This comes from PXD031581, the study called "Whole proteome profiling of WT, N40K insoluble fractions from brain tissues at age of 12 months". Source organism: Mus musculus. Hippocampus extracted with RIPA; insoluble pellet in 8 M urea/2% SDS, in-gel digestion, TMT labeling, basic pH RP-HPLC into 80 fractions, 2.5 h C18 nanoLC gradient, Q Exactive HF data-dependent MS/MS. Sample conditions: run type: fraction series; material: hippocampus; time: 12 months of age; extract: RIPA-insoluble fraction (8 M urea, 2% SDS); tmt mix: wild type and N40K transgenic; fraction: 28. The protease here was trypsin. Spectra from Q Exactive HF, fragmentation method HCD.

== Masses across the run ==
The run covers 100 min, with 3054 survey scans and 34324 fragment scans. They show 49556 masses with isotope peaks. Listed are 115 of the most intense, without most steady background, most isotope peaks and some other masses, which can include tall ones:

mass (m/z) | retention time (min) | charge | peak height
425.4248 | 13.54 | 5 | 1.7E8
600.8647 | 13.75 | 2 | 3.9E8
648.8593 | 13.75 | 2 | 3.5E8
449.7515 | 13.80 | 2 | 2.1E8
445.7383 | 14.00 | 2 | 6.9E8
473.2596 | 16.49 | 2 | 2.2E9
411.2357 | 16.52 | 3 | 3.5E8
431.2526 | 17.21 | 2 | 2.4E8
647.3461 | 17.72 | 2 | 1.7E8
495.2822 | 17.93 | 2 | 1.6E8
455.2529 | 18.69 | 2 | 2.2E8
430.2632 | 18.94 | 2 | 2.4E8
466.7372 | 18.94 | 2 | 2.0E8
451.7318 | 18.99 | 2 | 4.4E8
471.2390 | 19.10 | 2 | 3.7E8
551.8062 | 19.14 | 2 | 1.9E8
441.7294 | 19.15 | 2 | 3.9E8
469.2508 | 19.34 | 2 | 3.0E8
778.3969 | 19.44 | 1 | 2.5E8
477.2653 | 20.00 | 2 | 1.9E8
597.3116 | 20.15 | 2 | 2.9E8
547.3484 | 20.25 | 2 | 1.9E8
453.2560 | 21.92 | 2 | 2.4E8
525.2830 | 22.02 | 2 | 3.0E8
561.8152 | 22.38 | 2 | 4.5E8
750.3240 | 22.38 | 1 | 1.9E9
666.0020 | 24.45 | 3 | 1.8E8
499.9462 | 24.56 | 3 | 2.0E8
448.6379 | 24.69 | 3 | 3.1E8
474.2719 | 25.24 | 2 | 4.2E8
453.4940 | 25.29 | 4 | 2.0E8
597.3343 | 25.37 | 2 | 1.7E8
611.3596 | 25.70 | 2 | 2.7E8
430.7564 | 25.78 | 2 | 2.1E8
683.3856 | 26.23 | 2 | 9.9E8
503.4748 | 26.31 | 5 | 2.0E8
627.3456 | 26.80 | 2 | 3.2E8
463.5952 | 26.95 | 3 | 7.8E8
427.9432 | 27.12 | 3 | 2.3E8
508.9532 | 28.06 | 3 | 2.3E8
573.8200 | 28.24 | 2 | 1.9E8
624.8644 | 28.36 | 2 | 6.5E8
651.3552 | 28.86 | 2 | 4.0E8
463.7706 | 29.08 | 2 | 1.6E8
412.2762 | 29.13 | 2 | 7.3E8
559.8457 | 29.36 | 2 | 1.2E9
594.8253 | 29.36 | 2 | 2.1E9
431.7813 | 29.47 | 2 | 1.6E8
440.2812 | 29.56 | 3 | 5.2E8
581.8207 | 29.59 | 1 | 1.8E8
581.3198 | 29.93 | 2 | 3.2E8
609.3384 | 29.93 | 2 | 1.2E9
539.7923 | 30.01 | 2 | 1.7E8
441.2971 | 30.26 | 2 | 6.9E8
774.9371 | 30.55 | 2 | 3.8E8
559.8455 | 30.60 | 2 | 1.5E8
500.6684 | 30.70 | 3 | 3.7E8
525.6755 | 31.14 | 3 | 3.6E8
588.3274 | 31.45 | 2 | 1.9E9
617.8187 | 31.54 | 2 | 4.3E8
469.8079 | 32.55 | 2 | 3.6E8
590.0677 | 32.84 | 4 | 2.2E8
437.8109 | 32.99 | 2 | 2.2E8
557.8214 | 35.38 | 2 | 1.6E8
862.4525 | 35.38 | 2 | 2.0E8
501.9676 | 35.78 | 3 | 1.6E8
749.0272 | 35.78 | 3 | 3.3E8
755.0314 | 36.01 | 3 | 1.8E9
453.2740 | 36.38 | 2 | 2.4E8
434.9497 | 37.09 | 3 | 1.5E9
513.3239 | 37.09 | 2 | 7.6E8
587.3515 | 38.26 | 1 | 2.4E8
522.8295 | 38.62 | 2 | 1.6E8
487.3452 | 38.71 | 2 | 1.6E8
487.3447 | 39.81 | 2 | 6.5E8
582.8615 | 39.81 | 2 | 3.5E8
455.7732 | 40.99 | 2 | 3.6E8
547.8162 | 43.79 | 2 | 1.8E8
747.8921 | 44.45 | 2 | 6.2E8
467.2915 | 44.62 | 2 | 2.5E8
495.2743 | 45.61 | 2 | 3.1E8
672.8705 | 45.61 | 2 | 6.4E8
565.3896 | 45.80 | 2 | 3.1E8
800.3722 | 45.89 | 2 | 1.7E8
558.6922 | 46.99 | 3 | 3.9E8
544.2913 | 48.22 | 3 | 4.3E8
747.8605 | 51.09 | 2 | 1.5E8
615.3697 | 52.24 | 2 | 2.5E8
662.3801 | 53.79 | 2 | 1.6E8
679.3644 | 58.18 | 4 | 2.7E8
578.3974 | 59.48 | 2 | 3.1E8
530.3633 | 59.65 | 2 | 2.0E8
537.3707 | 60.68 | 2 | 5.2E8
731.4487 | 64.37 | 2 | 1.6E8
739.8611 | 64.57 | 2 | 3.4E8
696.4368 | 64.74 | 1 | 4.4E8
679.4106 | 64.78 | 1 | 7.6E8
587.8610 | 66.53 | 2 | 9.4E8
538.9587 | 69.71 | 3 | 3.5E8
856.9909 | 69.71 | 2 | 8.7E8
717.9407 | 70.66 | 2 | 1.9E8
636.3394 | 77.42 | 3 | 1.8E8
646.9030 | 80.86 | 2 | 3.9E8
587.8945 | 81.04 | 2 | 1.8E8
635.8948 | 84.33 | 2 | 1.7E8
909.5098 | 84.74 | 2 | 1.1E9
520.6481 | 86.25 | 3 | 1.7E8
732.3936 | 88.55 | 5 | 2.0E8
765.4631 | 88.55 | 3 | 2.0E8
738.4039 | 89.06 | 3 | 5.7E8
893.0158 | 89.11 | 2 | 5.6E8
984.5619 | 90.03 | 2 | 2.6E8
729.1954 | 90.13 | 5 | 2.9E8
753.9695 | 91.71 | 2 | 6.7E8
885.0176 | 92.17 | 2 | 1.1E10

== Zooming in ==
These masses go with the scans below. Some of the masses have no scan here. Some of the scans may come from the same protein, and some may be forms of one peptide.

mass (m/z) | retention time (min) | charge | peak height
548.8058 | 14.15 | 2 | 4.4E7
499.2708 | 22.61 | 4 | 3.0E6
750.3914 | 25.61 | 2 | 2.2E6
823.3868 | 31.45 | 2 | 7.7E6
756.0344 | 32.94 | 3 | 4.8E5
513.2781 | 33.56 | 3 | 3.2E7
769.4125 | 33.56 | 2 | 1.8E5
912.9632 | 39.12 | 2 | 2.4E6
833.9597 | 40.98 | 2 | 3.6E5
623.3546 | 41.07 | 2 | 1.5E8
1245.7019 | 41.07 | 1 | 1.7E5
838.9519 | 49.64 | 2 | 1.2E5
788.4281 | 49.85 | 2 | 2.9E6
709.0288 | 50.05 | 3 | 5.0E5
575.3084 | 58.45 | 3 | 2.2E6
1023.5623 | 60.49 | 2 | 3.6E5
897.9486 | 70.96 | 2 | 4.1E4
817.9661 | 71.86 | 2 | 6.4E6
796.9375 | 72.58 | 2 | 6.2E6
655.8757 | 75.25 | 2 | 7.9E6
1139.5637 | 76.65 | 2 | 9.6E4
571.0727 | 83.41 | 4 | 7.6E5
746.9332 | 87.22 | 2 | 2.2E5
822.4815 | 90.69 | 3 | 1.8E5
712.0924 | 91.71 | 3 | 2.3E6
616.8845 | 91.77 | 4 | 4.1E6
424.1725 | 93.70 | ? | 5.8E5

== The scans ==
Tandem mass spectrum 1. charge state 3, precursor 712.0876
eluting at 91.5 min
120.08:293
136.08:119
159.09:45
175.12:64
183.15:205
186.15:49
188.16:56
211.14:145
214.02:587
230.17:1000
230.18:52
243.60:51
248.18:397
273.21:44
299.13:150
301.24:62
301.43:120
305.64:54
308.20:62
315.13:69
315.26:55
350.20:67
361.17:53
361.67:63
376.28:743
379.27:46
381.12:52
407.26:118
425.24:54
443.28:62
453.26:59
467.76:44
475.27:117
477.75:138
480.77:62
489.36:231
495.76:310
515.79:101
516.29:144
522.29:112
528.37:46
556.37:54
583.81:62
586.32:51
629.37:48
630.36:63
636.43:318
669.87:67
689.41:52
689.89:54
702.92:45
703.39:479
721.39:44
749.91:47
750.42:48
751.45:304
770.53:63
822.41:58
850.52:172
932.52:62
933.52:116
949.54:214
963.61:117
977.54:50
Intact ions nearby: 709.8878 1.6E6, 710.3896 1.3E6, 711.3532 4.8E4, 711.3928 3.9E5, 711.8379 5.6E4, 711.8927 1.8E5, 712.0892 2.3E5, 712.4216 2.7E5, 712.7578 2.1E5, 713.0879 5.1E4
Candidate sequences:
* (+229.16)-GRFGQTTPPLVDFLK(+229.16) (confidence 99%)
Peaks accounted for:
376.28 → y1
489.36 → y2
636.43 → y3
751.45 → y4
850.52 → y5
963.61 → y6
977.54 → b7
586.32 → b9++
749.91 → b12++
629.37 → b4-H2O
630.36 → b4-NH3
949.54 → a7
308.20 → internal-PPL
407.26 → internal-PPLV
425.24 → internal-PLVD
522.29 → internal-PPLVD
120.08 → immonium F
230.17 → whole tag
750.42 → b12++ M+1

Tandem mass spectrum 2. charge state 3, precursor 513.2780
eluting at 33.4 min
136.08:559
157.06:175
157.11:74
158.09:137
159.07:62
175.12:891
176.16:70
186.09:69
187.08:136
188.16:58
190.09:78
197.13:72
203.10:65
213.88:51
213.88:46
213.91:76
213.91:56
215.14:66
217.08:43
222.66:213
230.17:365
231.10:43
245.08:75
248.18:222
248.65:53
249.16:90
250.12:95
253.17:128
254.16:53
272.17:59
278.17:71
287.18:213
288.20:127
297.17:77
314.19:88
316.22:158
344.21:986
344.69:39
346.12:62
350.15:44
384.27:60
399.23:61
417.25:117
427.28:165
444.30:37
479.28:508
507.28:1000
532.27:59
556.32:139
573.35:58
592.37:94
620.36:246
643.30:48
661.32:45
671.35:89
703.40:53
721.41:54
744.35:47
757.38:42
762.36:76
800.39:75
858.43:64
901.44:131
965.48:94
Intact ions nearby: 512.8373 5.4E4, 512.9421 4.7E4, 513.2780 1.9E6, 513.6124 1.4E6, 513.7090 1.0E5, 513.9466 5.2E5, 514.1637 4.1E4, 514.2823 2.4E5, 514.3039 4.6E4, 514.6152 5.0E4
Candidate sequences:
* (+229.16)-NYITEDELRR (confidence 99%)
Peaks accounted for:
175.12 → y1
444.30 → y3
222.66 → y3++
573.35 → y4
287.18 → y4++
344.69 → y5++
344.21 → b1
507.28 → b2
620.36 → b3
721.41 → b4
965.48 → b6
157.11 → y1-H2O
158.09 → y1-NH3
314.19 → y2-NH3
427.28 → y3-NH3
556.32 → y4-NH3
278.17 → y4-H2O++
671.35 → y5-NH3
800.39 → y6-NH3
901.44 → y7-NH3
703.40 → b4-H2O
316.22 → a1
479.28 → a2
592.37 → a3
197.13 → internal-IT-H2O
203.10 → internal-TE-CO
215.14 → internal-IT
217.08 → internal-ED-CO
231.10 → internal-TE
245.08 → internal-ED
346.12 → internal-TED
399.23 → internal-ELR
136.08 → immonium Y
230.17 → whole tag

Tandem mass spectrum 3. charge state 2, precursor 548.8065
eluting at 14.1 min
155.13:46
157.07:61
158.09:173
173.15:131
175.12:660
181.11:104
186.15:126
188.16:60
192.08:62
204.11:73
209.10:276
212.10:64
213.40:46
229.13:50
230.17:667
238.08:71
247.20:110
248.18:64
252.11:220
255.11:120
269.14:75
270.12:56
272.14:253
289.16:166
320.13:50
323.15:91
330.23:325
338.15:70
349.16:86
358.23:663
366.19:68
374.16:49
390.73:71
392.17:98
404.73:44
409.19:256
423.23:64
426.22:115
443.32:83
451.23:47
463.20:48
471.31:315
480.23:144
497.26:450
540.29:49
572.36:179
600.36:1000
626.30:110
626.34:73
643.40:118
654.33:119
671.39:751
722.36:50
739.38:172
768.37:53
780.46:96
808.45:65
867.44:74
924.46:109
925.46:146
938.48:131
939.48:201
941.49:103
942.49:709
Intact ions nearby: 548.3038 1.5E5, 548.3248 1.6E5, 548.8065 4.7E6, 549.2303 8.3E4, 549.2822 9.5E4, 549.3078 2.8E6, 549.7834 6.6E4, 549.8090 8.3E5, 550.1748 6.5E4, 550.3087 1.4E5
Candidate sequences:
* (+229.16)-QLEAHNR (confidence 99%)
Peaks accounted for:
175.12 → y1
289.16 → y2
426.22 → y3
497.26 → y4
626.30 → y5
739.38 → y6
358.23 → b1
471.31 → b2
600.36 → b3
671.39 → b4
808.45 → b5
404.73 → b5++
158.09 → y1-NH3
272.14 → y2-NH3
409.19 → y3-NH3
480.23 → y4-NH3
722.36 → y6-NH3
330.23 → a1
443.32 → a2
572.36 → a3
643.40 → a4
780.46 → a5
540.29 → p-NH3++
181.11 → internal-AH-CO
209.10 → internal-AH
252.11 → internal-HN
320.13 → internal-EAH-H2O
323.15 → internal-AHN
338.15 → internal-EAH
451.23 → internal-LEAH
230.17 → whole tag

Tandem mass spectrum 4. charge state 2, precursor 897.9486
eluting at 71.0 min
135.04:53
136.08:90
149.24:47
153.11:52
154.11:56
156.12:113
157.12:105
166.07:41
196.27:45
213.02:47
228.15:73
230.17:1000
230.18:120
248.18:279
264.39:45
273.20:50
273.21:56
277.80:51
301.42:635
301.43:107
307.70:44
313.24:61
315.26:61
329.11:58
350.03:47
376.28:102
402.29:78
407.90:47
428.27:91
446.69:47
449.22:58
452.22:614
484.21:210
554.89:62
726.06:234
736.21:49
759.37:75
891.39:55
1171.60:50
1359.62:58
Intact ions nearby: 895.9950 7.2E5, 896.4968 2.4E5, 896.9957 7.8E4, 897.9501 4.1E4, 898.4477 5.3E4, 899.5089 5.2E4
Candidate sequences: no peptide assigned

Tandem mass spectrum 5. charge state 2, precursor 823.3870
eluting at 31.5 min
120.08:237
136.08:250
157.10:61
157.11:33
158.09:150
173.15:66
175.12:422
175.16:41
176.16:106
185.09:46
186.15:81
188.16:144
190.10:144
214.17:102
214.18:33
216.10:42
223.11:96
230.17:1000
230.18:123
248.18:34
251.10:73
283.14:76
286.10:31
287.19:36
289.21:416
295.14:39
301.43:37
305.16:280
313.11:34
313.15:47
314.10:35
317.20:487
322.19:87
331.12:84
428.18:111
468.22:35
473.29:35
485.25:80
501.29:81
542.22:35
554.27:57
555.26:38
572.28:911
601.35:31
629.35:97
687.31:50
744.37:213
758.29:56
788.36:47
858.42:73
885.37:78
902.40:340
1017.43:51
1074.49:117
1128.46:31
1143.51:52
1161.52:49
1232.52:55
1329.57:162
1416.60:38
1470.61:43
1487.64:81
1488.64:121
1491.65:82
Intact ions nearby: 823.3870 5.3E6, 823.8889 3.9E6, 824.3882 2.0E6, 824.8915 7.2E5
Candidate sequences:
* (+229.16)-SPSQDNTDSYFR (confidence 99%)
Peaks accounted for:
175.12 → y1
322.19 → y2
485.25 → y3
572.28 → y4
687.31 → y5
788.36 → y6
902.40 → y7
1017.43 → y8
1232.52 → y10
1329.57 → y11
317.20 → b1
501.29 → b3
629.35 → b4
744.37 → b5
858.42 → b6
1074.49 → b8
1161.52 → b9
157.11 → y1-H2O
158.09 → y1-NH3
305.16 → y2-NH3
468.22 → y3-NH3
554.27 → y4-H2O
555.26 → y4-NH3
885.37 → y7-NH3
1128.46 → y9-NH3
1143.51 → b9-H2O
289.21 → a1
473.29 → a3
601.35 → a4
157.10 → internal-PS-CO
185.09 → internal-PS
216.10 → internal-SQ
223.11 → internal-SY-CO
251.10 → internal-SY
295.14 → internal-PSQ-H2O
313.11 → internal-SQD-H2O
313.15 → internal-PSQ
331.12 → internal-SQD
428.18 → internal-PSQD
542.22 → internal-PSQDN
120.08 → immonium F
136.08 → immonium Y
230.17 → whole tag

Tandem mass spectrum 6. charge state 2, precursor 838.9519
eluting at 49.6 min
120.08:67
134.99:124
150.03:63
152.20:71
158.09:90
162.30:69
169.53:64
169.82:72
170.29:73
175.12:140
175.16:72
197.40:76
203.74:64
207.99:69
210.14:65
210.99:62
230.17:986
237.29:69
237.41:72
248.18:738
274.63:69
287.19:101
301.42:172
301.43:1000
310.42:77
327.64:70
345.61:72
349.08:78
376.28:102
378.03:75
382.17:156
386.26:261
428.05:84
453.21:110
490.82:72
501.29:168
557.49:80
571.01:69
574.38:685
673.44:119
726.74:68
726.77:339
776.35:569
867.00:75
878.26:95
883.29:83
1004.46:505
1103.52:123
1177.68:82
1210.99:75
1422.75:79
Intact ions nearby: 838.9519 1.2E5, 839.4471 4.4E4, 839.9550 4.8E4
Candidate sequences:
* (+229.16)-GVDC(+57.02)DIDVPK(+229.16)T (confidence 99%)
Peaks accounted for:
574.38 → y3
673.44 → y4
287.19 → b1
386.26 → b2
501.29 → b3
776.35 → b5
1004.46 → b7
1103.52 → b8
230.17 → whole tag

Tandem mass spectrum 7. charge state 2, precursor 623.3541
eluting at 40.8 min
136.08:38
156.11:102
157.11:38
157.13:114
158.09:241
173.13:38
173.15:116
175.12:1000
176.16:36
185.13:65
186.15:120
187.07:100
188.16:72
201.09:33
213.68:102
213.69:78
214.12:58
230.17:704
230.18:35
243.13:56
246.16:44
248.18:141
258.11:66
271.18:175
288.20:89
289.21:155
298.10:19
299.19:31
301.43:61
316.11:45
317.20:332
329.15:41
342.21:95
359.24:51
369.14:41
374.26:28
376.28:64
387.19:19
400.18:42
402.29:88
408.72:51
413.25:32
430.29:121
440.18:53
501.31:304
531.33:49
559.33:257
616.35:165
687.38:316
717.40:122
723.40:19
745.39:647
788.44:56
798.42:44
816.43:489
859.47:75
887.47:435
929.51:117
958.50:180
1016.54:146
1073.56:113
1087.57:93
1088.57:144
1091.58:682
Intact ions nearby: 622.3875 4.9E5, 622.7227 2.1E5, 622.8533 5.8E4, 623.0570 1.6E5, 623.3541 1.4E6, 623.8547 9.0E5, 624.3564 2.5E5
Candidate sequences:
* (+229.16)-SLEGEAAALR (confidence 99%)
Peaks accounted for:
175.12 → y1
288.20 → y2
359.24 → y3
501.31 → y5
687.38 → y7
408.72 → y8++
929.51 → y9
317.20 → b1
430.29 → b2
559.33 → b3
616.35 → b4
745.39 → b5
816.43 → b6
887.47 → b7
958.50 → b8
157.11 → y1-H2O
158.09 → y1-NH3
271.18 → y2-NH3
342.21 → y3-NH3
413.25 → y4-NH3
798.42 → b6-H2O
289.21 → a1
402.29 → a2
531.33 → a3
717.40 → a5
788.44 → a6
859.47 → a7
157.13 → internal-AL-CO
185.13 → internal-AL
187.07 → internal-EG
201.09 → internal-EA
214.12 → internal-AAA
243.13 → internal-LE
258.11 → internal-GEA
298.10 → internal-EGE-H2O
316.11 → internal-EGE
329.15 → internal-GEAA
230.17 → whole tag

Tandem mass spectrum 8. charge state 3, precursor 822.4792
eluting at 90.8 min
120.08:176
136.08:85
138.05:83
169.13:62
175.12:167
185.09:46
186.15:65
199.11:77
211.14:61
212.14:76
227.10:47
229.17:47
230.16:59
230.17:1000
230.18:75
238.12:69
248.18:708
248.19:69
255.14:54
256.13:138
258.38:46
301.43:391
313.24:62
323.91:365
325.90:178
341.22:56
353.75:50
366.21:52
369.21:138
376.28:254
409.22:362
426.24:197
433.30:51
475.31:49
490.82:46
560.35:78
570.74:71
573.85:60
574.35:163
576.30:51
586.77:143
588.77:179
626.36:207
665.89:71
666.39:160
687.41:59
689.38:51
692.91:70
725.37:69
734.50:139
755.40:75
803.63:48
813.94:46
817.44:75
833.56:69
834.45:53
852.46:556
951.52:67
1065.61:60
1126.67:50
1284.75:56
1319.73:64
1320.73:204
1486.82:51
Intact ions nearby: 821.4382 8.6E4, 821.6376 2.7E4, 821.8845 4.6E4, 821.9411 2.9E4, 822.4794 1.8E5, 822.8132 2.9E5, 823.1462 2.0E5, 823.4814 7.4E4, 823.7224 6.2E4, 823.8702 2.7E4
Candidate sequences:
* (+229.16)-FK(+229.16)VPSEPSALVPELSPGPR (confidence 99%)
Peaks accounted for:
175.12 → y1
426.24 → y4
626.36 → y6
755.40 → y7
852.46 → y8
951.52 → y9
1319.73 → y13
734.50 → b2
833.56 → b3
573.85 → b6++
665.89 → b8++
255.14 → y2-NH3
409.22 → y4-NH3
834.45 → y8-H2O
238.12 → internal-PSA-H2O
256.13 → internal-PSA
369.21 → internal-PSAL
120.08 → immonium F
230.17 → whole tag

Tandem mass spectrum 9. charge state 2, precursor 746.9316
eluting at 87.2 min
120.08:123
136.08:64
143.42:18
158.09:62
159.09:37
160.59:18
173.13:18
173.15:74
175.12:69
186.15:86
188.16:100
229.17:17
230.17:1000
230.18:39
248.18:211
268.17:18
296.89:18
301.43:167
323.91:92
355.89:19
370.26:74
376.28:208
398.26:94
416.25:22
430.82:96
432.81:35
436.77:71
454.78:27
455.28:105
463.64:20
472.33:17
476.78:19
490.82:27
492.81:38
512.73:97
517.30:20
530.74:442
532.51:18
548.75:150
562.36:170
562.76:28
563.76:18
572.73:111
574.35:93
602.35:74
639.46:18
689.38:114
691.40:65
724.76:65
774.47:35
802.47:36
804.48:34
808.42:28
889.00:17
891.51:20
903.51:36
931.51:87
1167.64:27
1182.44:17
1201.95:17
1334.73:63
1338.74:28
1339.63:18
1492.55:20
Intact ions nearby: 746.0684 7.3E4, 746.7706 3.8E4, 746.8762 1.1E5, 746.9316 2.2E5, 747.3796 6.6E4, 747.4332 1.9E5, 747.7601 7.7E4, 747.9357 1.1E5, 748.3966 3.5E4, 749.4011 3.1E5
Candidate sequences:
* (+229.16)-PAGFSLEWK(+229.16) (confidence 99%)
Peaks accounted for:
376.28 → y1
562.36 → y2
691.40 → y3
804.48 → y4
891.51 → y5
398.26 → b2
455.28 → b3
602.35 → b4
689.38 → b5
802.47 → b6
931.51 → b7
370.26 → a2
574.35 → a4
774.47 → a6
903.51 → a7
120.08 → immonium F
159.09 → immonium W
230.17 → whole tag

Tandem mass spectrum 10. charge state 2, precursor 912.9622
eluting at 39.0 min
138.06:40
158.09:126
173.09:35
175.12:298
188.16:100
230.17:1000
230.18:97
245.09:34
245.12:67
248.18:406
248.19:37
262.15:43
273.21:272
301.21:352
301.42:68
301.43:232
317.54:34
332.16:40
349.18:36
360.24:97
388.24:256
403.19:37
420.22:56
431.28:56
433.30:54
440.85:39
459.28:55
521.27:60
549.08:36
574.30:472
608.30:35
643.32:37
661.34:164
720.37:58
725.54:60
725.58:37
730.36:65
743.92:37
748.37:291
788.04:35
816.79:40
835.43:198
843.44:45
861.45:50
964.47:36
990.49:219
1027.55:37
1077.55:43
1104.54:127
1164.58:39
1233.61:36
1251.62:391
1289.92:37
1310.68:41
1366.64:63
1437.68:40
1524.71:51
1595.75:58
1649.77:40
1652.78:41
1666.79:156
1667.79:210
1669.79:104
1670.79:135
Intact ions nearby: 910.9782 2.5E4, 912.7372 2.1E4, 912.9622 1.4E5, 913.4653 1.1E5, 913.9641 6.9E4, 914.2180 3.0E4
Candidate sequences:
* (+229.16)-ASADSSLENLSTASSR (confidence 99%)
Peaks accounted for:
175.12 → y1
262.15 → y2
349.18 → y3
420.22 → y4
521.27 → y5
608.30 → y6
835.43 → y8
964.47 → y9
1077.55 → y10
1164.58 → y11
1251.62 → y12
1366.64 → y13
1437.68 → y14
1524.71 → y15
301.21 → b1
388.24 → b2
459.28 → b3
574.30 → b4
661.34 → b5
748.37 → b6
861.45 → b7
990.49 → b8
1104.54 → b9
158.09 → y1-NH3
245.12 → y2-NH3
332.16 → y3-NH3
403.19 → y4-NH3
1233.61 → y12-H2O
643.32 → b5-H2O
730.36 → b6-H2O
843.44 → b7-H2O
273.21 → a1
360.24 → a2
431.28 → a3
720.37 → a6
173.09 → internal-TA
230.17 → whole tag

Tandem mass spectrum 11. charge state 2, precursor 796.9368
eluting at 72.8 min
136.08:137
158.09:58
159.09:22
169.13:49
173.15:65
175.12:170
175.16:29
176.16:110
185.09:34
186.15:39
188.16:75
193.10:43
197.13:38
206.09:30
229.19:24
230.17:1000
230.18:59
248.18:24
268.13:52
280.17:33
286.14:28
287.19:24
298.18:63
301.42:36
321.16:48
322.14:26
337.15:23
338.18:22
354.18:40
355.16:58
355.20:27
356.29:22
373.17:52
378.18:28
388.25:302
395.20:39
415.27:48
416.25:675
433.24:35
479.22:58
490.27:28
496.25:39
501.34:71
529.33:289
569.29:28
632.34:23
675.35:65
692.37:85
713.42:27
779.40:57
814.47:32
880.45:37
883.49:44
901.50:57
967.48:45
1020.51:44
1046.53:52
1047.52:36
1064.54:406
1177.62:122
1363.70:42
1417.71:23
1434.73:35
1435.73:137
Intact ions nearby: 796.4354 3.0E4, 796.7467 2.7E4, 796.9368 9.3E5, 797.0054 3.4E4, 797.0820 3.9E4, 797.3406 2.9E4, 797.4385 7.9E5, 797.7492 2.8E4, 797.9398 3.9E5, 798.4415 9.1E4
Candidate sequences:
* (+229.16)-WLPSTSPVTGYR (confidence 99%)
Peaks accounted for:
175.12 → y1
338.18 → y2
395.20 → y3
496.25 → y4
692.37 → y6
779.40 → y7
880.45 → y8
967.48 → y9
1064.54 → y10
1177.62 → y11
416.25 → b1
529.33 → b2
713.42 → b4
814.47 → b5
901.50 → b6
158.09 → y1-NH3
321.16 → y2-NH3
378.18 → y3-NH3
479.22 → y4-NH3
675.35 → y6-NH3
1046.53 → y10-H2O
1047.52 → y10-NH3
883.49 → b6-H2O
388.25 → a1
501.34 → a2
169.13 → internal-PV-CO
185.09 → internal-PS
197.13 → internal-PV
268.13 → internal-PST-H2O
280.17 → internal-LPS-H2O
286.14 → internal-PST
298.18 → internal-LPS
322.14 → internal-TGY
355.20 → internal-PVTG
373.17 → internal-PSTS
569.29 → internal-PSTSPV
136.08 → immonium Y
159.09 → immonium W
230.17 → whole tag

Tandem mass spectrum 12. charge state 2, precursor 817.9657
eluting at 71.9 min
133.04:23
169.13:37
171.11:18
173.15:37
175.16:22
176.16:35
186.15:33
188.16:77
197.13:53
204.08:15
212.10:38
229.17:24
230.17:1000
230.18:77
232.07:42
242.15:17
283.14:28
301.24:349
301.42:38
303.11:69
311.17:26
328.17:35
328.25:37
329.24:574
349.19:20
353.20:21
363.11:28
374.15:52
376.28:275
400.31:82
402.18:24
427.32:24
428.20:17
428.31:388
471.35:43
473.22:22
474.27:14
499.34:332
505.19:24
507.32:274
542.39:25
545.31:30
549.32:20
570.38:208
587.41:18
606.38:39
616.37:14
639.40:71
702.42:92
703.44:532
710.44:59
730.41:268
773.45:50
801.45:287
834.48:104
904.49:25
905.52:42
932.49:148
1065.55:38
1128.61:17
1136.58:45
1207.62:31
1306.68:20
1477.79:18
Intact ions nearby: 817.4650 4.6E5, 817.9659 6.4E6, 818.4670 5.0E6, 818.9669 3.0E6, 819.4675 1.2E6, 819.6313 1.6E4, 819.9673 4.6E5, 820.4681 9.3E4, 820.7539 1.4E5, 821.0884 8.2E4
Candidate sequences:
* (+229.16)-VVAAC(+57.02)AMPVMK(+229.16) (confidence 99%)
Peaks accounted for:
376.28 → y1
507.32 → y2
606.38 → y3
703.44 → y4
834.48 → y5
905.52 → y6
1065.55 → y7
1136.58 → y8
1207.62 → y9
1306.68 → y10
329.24 → b1
428.31 → b2
499.34 → b3
570.38 → b4
730.41 → b5
801.45 → b6
932.49 → b7
1128.61 → b9
301.24 → a1
400.31 → a2
471.35 → a3
542.39 → a4
702.42 → a5
773.45 → a6
904.49 → a7
169.13 → internal-PV-CO
171.11 → internal-VA
197.13 → internal-PV
204.08 → internal-AC(+57.02)-CO
232.07 → internal-AC(+57.02)
242.15 → internal-VAA
303.11 → internal-AAC(+57.02)
328.17 → internal-MPV
363.11 → internal-C(+57.02)AM
374.15 → internal-AAC(+57.02)A
402.18 → internal-VAAC(+57.02)
133.04 → immonium C(cam)
230.17 → whole tag

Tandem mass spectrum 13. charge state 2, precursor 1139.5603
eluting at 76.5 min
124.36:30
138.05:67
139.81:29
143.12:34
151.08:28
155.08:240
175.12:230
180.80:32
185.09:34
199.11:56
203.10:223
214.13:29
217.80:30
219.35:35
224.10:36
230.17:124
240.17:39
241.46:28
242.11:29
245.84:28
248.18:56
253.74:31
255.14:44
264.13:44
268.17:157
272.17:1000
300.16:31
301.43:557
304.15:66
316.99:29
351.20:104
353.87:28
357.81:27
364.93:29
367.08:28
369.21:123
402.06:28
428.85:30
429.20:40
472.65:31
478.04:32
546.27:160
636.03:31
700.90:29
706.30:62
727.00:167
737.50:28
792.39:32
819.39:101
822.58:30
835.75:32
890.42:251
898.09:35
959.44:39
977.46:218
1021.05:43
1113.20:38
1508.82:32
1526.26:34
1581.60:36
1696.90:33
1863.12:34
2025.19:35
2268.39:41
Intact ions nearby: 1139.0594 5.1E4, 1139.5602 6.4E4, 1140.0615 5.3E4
Candidate sequences:
* (+229.16)-SNDC(+57.02)LASPTTELTSPGLTPS isolated at M+1 (confidence 90%)
Peaks accounted for:
203.10 → y2
304.15 → y3
546.27 → b3
706.30 → b4
819.39 → b5
890.42 → b6
977.46 → b7
185.09 → y2-H2O
959.44 → b7-H2O
224.10 → internal-SPG-H2O
242.11 → internal-SPG
268.17 → internal-PGL
300.16 → internal-PTT
369.21 → internal-LASP
429.20 → internal-PTTE
230.17 → whole tag

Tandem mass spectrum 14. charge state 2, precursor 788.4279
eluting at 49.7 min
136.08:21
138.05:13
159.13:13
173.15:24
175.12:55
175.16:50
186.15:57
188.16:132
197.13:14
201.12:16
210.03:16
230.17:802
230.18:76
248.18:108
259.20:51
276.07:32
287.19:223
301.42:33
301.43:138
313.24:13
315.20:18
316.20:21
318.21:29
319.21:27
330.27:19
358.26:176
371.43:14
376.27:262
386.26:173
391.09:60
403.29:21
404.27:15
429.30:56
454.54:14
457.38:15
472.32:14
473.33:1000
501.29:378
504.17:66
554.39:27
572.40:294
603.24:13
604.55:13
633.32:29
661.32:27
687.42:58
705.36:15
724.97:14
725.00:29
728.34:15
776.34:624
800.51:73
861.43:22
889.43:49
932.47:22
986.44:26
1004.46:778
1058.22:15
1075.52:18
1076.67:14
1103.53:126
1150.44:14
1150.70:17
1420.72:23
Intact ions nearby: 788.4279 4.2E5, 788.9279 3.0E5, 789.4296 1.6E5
Relative to scan 6, the neutral mass is about 101.05 Da lighter. Shared peaks include scan 6's b1, b2, b3, b5, b7 and b8. Shifted by that mass: scan 6's y3 to 473.33 (y2 here), y4 to 572.40 (y3 here).
Candidate sequences:
* (+229.16)-GVDC(+57.02)DIDVPK(+229.16) (confidence 99%)
Peaks accounted for:
376.27 → y1
473.33 → y2
572.40 → y3
687.42 → y4
800.51 → y5
287.19 → b1
386.26 → b2
501.29 → b3
661.32 → b4
776.34 → b5
889.43 → b6
1004.46 → b7
1103.53 → b8
554.39 → y3-H2O
986.44 → b7-H2O
259.20 → a1
358.26 → a2
633.32 → a4
861.43 → a6
197.13 → internal-VP
276.07 → internal-DC(+57.02)
391.09 → internal-DC(+57.02)D
504.17 → internal-DC(+57.02)DI
230.17 → whole tag

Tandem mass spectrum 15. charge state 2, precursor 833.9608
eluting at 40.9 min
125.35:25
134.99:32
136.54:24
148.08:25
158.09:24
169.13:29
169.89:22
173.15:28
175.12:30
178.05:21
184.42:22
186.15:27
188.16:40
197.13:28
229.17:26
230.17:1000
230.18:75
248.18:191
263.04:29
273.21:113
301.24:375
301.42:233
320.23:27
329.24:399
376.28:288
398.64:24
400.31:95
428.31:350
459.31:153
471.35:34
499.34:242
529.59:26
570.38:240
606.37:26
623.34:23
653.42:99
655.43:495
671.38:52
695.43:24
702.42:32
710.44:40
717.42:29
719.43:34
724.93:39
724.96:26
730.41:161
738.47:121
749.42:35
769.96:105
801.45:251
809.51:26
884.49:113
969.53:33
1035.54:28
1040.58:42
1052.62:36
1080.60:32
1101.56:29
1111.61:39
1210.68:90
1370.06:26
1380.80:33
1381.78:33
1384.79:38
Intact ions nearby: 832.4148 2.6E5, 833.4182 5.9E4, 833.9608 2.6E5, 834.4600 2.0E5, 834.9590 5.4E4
Relative to scan 12, the neutral mass is about 31.99 Da heavier. Recurring here: that scan's b1, b2, b3, b4, b5, b6 and y1.
Candidate sequences:
* (+229.16)-VVAAC(+57.02)AM(+15.99)PVM(+15.99)K(+229.16) (confidence 99%)
Peaks accounted for:
376.28 → y1
719.43 → y4
329.24 → b1
428.31 → b2
499.34 → b3
570.38 → b4
730.41 → b5
801.45 → b6
459.31 → y2-CH4SO
655.43 → y4-CH4SO
884.49 → b7-CH4SO
1080.60 → b9-CH4SO
301.24 → a1
400.31 → a2
471.35 → a3
702.42 → a5
230.17 → whole tag

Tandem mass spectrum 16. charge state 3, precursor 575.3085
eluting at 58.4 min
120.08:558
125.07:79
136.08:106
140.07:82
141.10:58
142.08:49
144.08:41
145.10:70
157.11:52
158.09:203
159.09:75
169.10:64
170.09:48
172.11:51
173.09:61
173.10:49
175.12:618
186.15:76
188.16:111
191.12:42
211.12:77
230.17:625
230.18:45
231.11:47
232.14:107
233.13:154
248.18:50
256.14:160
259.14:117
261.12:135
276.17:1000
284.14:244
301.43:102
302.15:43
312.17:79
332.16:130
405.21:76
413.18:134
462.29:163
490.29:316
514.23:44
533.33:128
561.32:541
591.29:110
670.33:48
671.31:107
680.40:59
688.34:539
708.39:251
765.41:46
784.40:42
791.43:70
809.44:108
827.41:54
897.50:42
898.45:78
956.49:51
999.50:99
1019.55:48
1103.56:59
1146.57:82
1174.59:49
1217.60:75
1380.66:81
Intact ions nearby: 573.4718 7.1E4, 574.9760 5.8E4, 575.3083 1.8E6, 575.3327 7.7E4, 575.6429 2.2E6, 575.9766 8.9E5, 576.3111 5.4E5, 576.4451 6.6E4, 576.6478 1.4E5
Candidate sequences:
* (+229.16)-PYAFTARPWETR (confidence 99%)
Peaks accounted for:
175.12 → y1
276.17 → y2
405.21 → y3
591.29 → y4
688.34 → y5
490.29 → b2
561.32 → b3
708.39 → b4
809.44 → b5
157.11 → y1-H2O
158.09 → y1-NH3
259.14 → y2-NH3
670.33 → y5-H2O
671.31 → y5-NH3
827.41 → y6-NH3
898.45 → y7-NH3
999.50 → y8-NH3
1146.57 → y9-NH3
1217.60 → y10-NH3
1380.66 → y11-NH3
791.43 → b5-H2O
1019.55 → b7-NH3
462.29 → a2
533.33 → a3
680.40 → a4
145.10 → internal-TA-CO
173.09 → internal-TA
256.14 → internal-PW-CO
284.14 → internal-PW
413.18 → internal-PWE
514.23 → internal-PWET
120.08 → immonium F
136.08 → immonium Y
159.09 → immonium W
230.17 → whole tag

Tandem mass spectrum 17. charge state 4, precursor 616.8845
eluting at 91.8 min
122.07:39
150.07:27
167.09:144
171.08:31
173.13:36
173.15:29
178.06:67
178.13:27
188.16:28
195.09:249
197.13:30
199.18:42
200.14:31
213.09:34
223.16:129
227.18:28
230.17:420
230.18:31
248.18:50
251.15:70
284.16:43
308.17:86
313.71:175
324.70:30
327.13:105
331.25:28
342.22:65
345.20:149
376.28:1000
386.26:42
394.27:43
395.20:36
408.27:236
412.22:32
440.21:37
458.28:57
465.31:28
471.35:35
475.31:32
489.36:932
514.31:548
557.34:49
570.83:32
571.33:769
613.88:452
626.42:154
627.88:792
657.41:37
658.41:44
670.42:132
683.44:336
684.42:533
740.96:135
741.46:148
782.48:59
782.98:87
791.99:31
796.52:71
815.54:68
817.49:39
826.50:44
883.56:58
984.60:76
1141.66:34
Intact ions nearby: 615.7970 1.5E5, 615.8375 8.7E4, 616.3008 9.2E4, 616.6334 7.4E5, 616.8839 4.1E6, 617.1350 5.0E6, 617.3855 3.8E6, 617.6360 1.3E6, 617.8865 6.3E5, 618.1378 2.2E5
Candidate sequences:
* (+229.16)-DLK(+229.16)PDNLLITSLGHIK(+229.16) (confidence 99%)
Peaks accounted for:
376.28 → y1
489.36 → y2
626.42 → y3
313.71 → y3++
683.44 → y4
342.22 → y4++
796.52 → y5
883.56 → y6
984.60 → y7
345.20 → b1
458.28 → b2
815.54 → b3
408.27 → b3++
514.31 → b5++
1141.66 → b6
571.33 → b6++
627.88 → b7++
684.42 → b8++
740.96 → b9++
471.35 → y2-H2O
782.48 → b10-H2O++
167.09 → internal-GH-CO
195.09 → internal-GH
199.18 → internal-LL-CO
213.09 → internal-PD
223.16 → internal-HI-CO
227.18 → internal-LL
251.15 → internal-HI
308.17 → internal-LGH
327.13 → internal-PDN
395.20 → internal-SLGH
440.21 → internal-PDNL
230.17 → whole tag
741.46 → b9++ M+1
782.98 → b10-H2O++ M+1

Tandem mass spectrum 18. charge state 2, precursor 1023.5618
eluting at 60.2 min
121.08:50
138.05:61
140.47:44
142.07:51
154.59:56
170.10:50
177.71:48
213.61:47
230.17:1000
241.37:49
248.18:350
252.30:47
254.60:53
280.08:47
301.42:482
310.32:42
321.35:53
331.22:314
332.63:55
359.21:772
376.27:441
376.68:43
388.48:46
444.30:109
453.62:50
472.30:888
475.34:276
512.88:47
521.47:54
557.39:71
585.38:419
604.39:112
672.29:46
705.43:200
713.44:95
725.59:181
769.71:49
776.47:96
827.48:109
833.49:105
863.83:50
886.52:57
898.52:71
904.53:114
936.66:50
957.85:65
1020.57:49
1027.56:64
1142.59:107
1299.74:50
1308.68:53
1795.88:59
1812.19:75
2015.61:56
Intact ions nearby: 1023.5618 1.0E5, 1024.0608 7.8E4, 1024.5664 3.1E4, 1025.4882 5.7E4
Candidate sequences:
* (+229.16)-ELIQNAEDAGATEVK(+229.16) (confidence 99%)
Peaks accounted for:
376.27 → y1
475.34 → y2
604.39 → y3
705.43 → y4
776.47 → y5
833.49 → y6
904.53 → y7
359.21 → b1
472.30 → b2
585.38 → b3
713.44 → b4
827.48 → b5
898.52 → b6
1027.56 → b7
1142.59 → b8
886.52 → y7-H2O
331.22 → a1
444.30 → a2
557.39 → a3
230.17 → whole tag

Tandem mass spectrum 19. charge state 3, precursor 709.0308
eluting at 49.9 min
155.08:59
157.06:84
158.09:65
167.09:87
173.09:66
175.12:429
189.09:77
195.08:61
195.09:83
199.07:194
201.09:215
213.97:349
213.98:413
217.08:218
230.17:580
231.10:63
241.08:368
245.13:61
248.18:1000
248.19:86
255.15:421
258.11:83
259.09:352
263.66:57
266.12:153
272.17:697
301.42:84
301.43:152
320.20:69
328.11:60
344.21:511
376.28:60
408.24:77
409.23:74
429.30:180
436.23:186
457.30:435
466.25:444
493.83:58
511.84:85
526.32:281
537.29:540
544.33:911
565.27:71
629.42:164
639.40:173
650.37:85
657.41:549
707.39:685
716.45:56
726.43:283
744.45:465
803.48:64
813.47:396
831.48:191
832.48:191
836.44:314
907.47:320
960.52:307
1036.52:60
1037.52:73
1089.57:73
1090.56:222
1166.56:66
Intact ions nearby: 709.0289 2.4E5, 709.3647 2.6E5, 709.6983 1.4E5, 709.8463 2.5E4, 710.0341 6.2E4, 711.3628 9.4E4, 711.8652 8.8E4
Candidate sequences:
* (+229.16)-NISLSSEEEAEGLAGHPR (confidence 99%)
Peaks accounted for:
175.12 → y1
272.17 → y2
409.23 → y3
466.25 → y4
537.29 → y5
650.37 → y6
707.39 → y7
836.44 → y8
907.47 → y9
1036.52 → y10
344.21 → b1
457.30 → b2
544.33 → b3
657.41 → b4
744.45 → b5
831.48 → b6
960.52 → b7
1089.57 → b8
158.09 → y1-NH3
255.15 → y2-NH3
526.32 → b3-H2O
639.40 → b4-H2O
726.43 → b5-H2O
813.47 → b6-H2O
429.30 → a2
629.42 → a4
716.45 → a5
803.48 → a6
167.09 → internal-GH-CO
173.09 → internal-EA-CO
189.09 → internal-SE-CO
195.09 → internal-GH
199.07 → internal-SE-H2O
201.09 → internal-EA
217.08 → internal-SE
231.10 → internal-EE-CO
241.08 → internal-EE-H2O
258.11 → internal-AEG
259.09 → internal-EE
266.12 → internal-AGH
230.17 → whole tag
832.48 → b6 M+1
1037.52 → y10 M+1

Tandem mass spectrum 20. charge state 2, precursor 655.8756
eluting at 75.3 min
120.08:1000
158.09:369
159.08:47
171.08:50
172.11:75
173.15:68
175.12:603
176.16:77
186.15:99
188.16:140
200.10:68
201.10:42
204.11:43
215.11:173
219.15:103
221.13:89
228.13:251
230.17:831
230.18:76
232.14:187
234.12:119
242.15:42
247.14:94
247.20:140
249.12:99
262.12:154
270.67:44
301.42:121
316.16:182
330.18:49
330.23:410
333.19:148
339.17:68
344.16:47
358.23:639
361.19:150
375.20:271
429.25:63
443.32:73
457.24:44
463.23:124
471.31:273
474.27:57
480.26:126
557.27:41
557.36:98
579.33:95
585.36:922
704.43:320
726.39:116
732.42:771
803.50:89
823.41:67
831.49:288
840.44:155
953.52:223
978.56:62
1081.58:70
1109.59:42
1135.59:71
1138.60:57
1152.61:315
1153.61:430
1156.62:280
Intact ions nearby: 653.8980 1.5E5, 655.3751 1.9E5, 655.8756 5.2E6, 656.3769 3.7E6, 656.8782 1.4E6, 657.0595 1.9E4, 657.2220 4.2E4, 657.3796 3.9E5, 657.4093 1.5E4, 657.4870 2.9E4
Candidate sequences:
* (+229.16)-QLNFVFTGR (confidence 99%)
Peaks accounted for:
175.12 → y1
232.14 → y2
333.19 → y3
480.26 → y4
579.33 → y5
726.39 → y6
840.44 → y7
953.52 → y8
358.23 → b1
471.31 → b2
585.36 → b3
732.42 → b4
831.49 → b5
978.56 → b6
158.09 → y1-NH3
215.11 → y2-NH3
316.16 → y3-NH3
463.23 → y4-NH3
823.41 → y7-NH3
330.23 → a1
443.32 → a2
557.36 → a3
704.43 → a4
803.50 → a5
159.08 → internal-TG
219.15 → internal-FV-CO
221.13 → internal-FT-CO
228.13 → internal-LN
234.12 → internal-NF-CO
247.14 → internal-FV
249.12 → internal-FT
262.12 → internal-NF
361.19 → internal-NFV
375.20 → internal-LNF
474.27 → internal-LNFV
120.08 → immonium F
230.17 → whole tag

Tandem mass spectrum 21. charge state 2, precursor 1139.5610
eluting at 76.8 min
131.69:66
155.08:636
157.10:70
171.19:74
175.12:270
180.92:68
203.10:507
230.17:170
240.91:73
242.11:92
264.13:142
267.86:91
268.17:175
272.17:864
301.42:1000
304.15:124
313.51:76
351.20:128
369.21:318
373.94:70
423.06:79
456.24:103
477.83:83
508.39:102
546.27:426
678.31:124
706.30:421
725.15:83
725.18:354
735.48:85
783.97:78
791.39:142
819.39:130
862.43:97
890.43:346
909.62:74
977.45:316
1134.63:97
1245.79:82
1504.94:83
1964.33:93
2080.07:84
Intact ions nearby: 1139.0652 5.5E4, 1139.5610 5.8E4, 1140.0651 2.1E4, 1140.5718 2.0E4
Candidate sequences:
* (+229.16)-SNDC(+57.02)LASPTTELTSPGLTPS isolated at M+1 (confidence 90%)
Peaks accounted for:
203.10 → y2
304.15 → y3
546.27 → b3
706.30 → b4
819.39 → b5
890.43 → b6
977.45 → b7
456.24 → y5-H2O
678.31 → a4
791.39 → a5
862.43 → a6
242.11 → internal-SPG
268.17 → internal-PGL
369.21 → internal-LASP
230.17 → whole tag

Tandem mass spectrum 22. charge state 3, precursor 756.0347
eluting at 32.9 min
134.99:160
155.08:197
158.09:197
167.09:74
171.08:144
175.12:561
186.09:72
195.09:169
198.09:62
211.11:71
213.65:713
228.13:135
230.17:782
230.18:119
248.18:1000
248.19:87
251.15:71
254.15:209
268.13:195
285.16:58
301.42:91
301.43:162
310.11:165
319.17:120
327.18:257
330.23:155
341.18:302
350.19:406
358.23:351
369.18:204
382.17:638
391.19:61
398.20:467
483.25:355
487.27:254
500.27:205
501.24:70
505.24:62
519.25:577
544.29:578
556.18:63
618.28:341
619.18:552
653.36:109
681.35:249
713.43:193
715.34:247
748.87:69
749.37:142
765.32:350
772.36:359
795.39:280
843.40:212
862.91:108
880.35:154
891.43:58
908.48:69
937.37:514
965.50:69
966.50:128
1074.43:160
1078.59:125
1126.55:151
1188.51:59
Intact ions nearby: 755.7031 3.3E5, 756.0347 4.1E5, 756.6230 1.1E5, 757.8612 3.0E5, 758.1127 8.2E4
Candidate sequences:
* (+229.16)-QEGHNLGLLHGDMDQSER isolated at M+1 (confidence 99%)
Peaks accounted for:
175.12 → y1
391.19 → y3
519.25 → y4
765.32 → y6
880.35 → y7
937.37 → y8
1074.43 → y9
358.23 → b1
487.27 → b2
544.29 → b3
681.35 → b4
341.18 → b4++
795.39 → b5
398.20 → b5++
908.48 → b6
965.50 → b7
483.25 → b7++
1078.59 → b8
158.09 → y1-NH3
501.24 → y4-H2O
330.23 → a1
653.36 → a4
285.16 → internal-NLG
310.11 → internal-HGD
230.17 → whole tag
966.50 → b7 M+1

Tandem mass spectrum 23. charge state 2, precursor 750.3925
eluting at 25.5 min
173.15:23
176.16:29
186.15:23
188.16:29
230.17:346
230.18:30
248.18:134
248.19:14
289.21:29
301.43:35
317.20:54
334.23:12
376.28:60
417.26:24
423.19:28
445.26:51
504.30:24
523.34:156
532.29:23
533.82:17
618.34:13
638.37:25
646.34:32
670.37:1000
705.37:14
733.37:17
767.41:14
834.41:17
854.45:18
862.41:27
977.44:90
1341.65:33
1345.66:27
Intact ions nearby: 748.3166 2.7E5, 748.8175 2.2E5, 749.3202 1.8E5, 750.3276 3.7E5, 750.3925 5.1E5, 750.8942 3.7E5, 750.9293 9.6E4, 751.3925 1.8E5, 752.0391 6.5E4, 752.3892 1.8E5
Candidate sequences:
* (+229.16)-SQSNSEDFK(+229.16) (confidence 99%)
Peaks accounted for:
376.28 → y1
523.34 → y2
638.37 → y3
767.41 → y4
854.45 → y5
317.20 → b1
445.26 → b2
532.29 → b3
646.34 → b4
733.37 → b5
862.41 → b6
977.44 → b7
289.21 → a1
417.26 → a2
504.30 → a3
618.34 → a4
705.37 → a5
834.41 → a6
230.17 → whole tag

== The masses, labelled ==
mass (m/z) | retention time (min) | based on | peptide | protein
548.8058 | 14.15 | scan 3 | (+229.16)-QLEAHNR | Nefh
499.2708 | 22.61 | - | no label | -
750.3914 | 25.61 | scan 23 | (+229.16)-SQSNSEDFK(+229.16) | Rasal2
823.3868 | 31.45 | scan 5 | (+229.16)-SPSQDNTDSYFR | Rasal2
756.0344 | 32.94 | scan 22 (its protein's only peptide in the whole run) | (+229.16)-QEGHNLGLLHGDMDQSER isolated at M+1 | Ddx42 (rests on one peptide)
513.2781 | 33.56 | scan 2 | (+229.16)-NYITEDELRR | Actn1
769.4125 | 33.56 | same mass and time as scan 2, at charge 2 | (+229.16)-NYITEDELRR | Actn1
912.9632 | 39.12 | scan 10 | (+229.16)-ASADSSLENLSTASSR | Rasal2
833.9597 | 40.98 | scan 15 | (+229.16)-VVAAC(+57.02)AM(+15.99)PVM(+15.99)K(+229.16) | Ndufs1
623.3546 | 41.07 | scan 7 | (+229.16)-SLEGEAAALR | Nefh
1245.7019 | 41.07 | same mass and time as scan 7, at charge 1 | (+229.16)-SLEGEAAALR | Nefh
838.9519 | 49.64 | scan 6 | (+229.16)-GVDC(+57.02)DIDVPK(+229.16)T | Ptpn11
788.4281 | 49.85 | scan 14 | (+229.16)-GVDC(+57.02)DIDVPK(+229.16) | Ptpn11
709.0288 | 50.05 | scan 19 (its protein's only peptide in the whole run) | (+229.16)-NISLSSEEEAEGLAGHPR | Rabl6 (rests on one peptide)
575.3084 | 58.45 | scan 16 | (+229.16)-PYAFTARPWETR | Ndufs1
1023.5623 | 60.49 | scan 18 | (+229.16)-ELIQNAEDAGATEVK(+229.16) | Sacs
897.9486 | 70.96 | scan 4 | no label | -
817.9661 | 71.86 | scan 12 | (+229.16)-VVAAC(+57.02)AMPVMK(+229.16) | Ndufs1
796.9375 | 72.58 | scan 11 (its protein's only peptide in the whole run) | (+229.16)-WLPSTSPVTGYR | Fn1 (rests on one peptide)
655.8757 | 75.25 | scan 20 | (+229.16)-QLNFVFTGR | Atp8a1
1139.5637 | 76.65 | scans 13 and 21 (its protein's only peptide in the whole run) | (+229.16)-SNDC(+57.02)LASPTTELTSPGLTPS isolated at M+1 | Rundc3b (rests on one peptide)
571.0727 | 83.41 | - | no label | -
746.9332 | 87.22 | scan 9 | (+229.16)-PAGFSLEWK(+229.16) | Sacs
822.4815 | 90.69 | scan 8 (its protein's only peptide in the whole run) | (+229.16)-FK(+229.16)VPSEPSALVPELSPGPR | Nacad (rests on one peptide)
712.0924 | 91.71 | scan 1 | (+229.16)-GRFGQTTPPLVDFLK(+229.16) | Sacs
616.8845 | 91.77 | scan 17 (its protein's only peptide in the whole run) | (+229.16)-DLK(+229.16)PDNLLITSLGHIK(+229.16) | Mast3 (rests on one peptide)
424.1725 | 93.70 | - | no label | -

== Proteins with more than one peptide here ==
- Scans 1, 9 and 18: 3 peptides of Sacsin (Sacs, Q9JLC8). These scans cover residues 87-101, 116-130 and 2224-2232 of its 4582 residues.
- Scans 3 and 7: 2 peptides of Neurofilament heavy polypeptide (Nefh, P19246). These scans cover residues 115-131 of its 1090 residues.
- Scans 5, 10 and 23: 3 peptides of RAS protein activator like 2 (Rasal2, E9PW37). These scans cover residues 810-821 and 945-969 of its 1286 residues.
- Scans 6 and 14: 2 peptides of Tyrosine-protein phosphatase non-receptor type 11 (Ptpn11, P35235). These scans cover residues 483-493 of its 593 residues.
- Scans 12, 15 and 16: 2 peptides of NADH-ubiquinone oxidoreductase 75 kDa subunit, mitochondrial (Ndufs1, Q91VD9). These scans cover residues 88-98 and 235-246 of its 727 residues.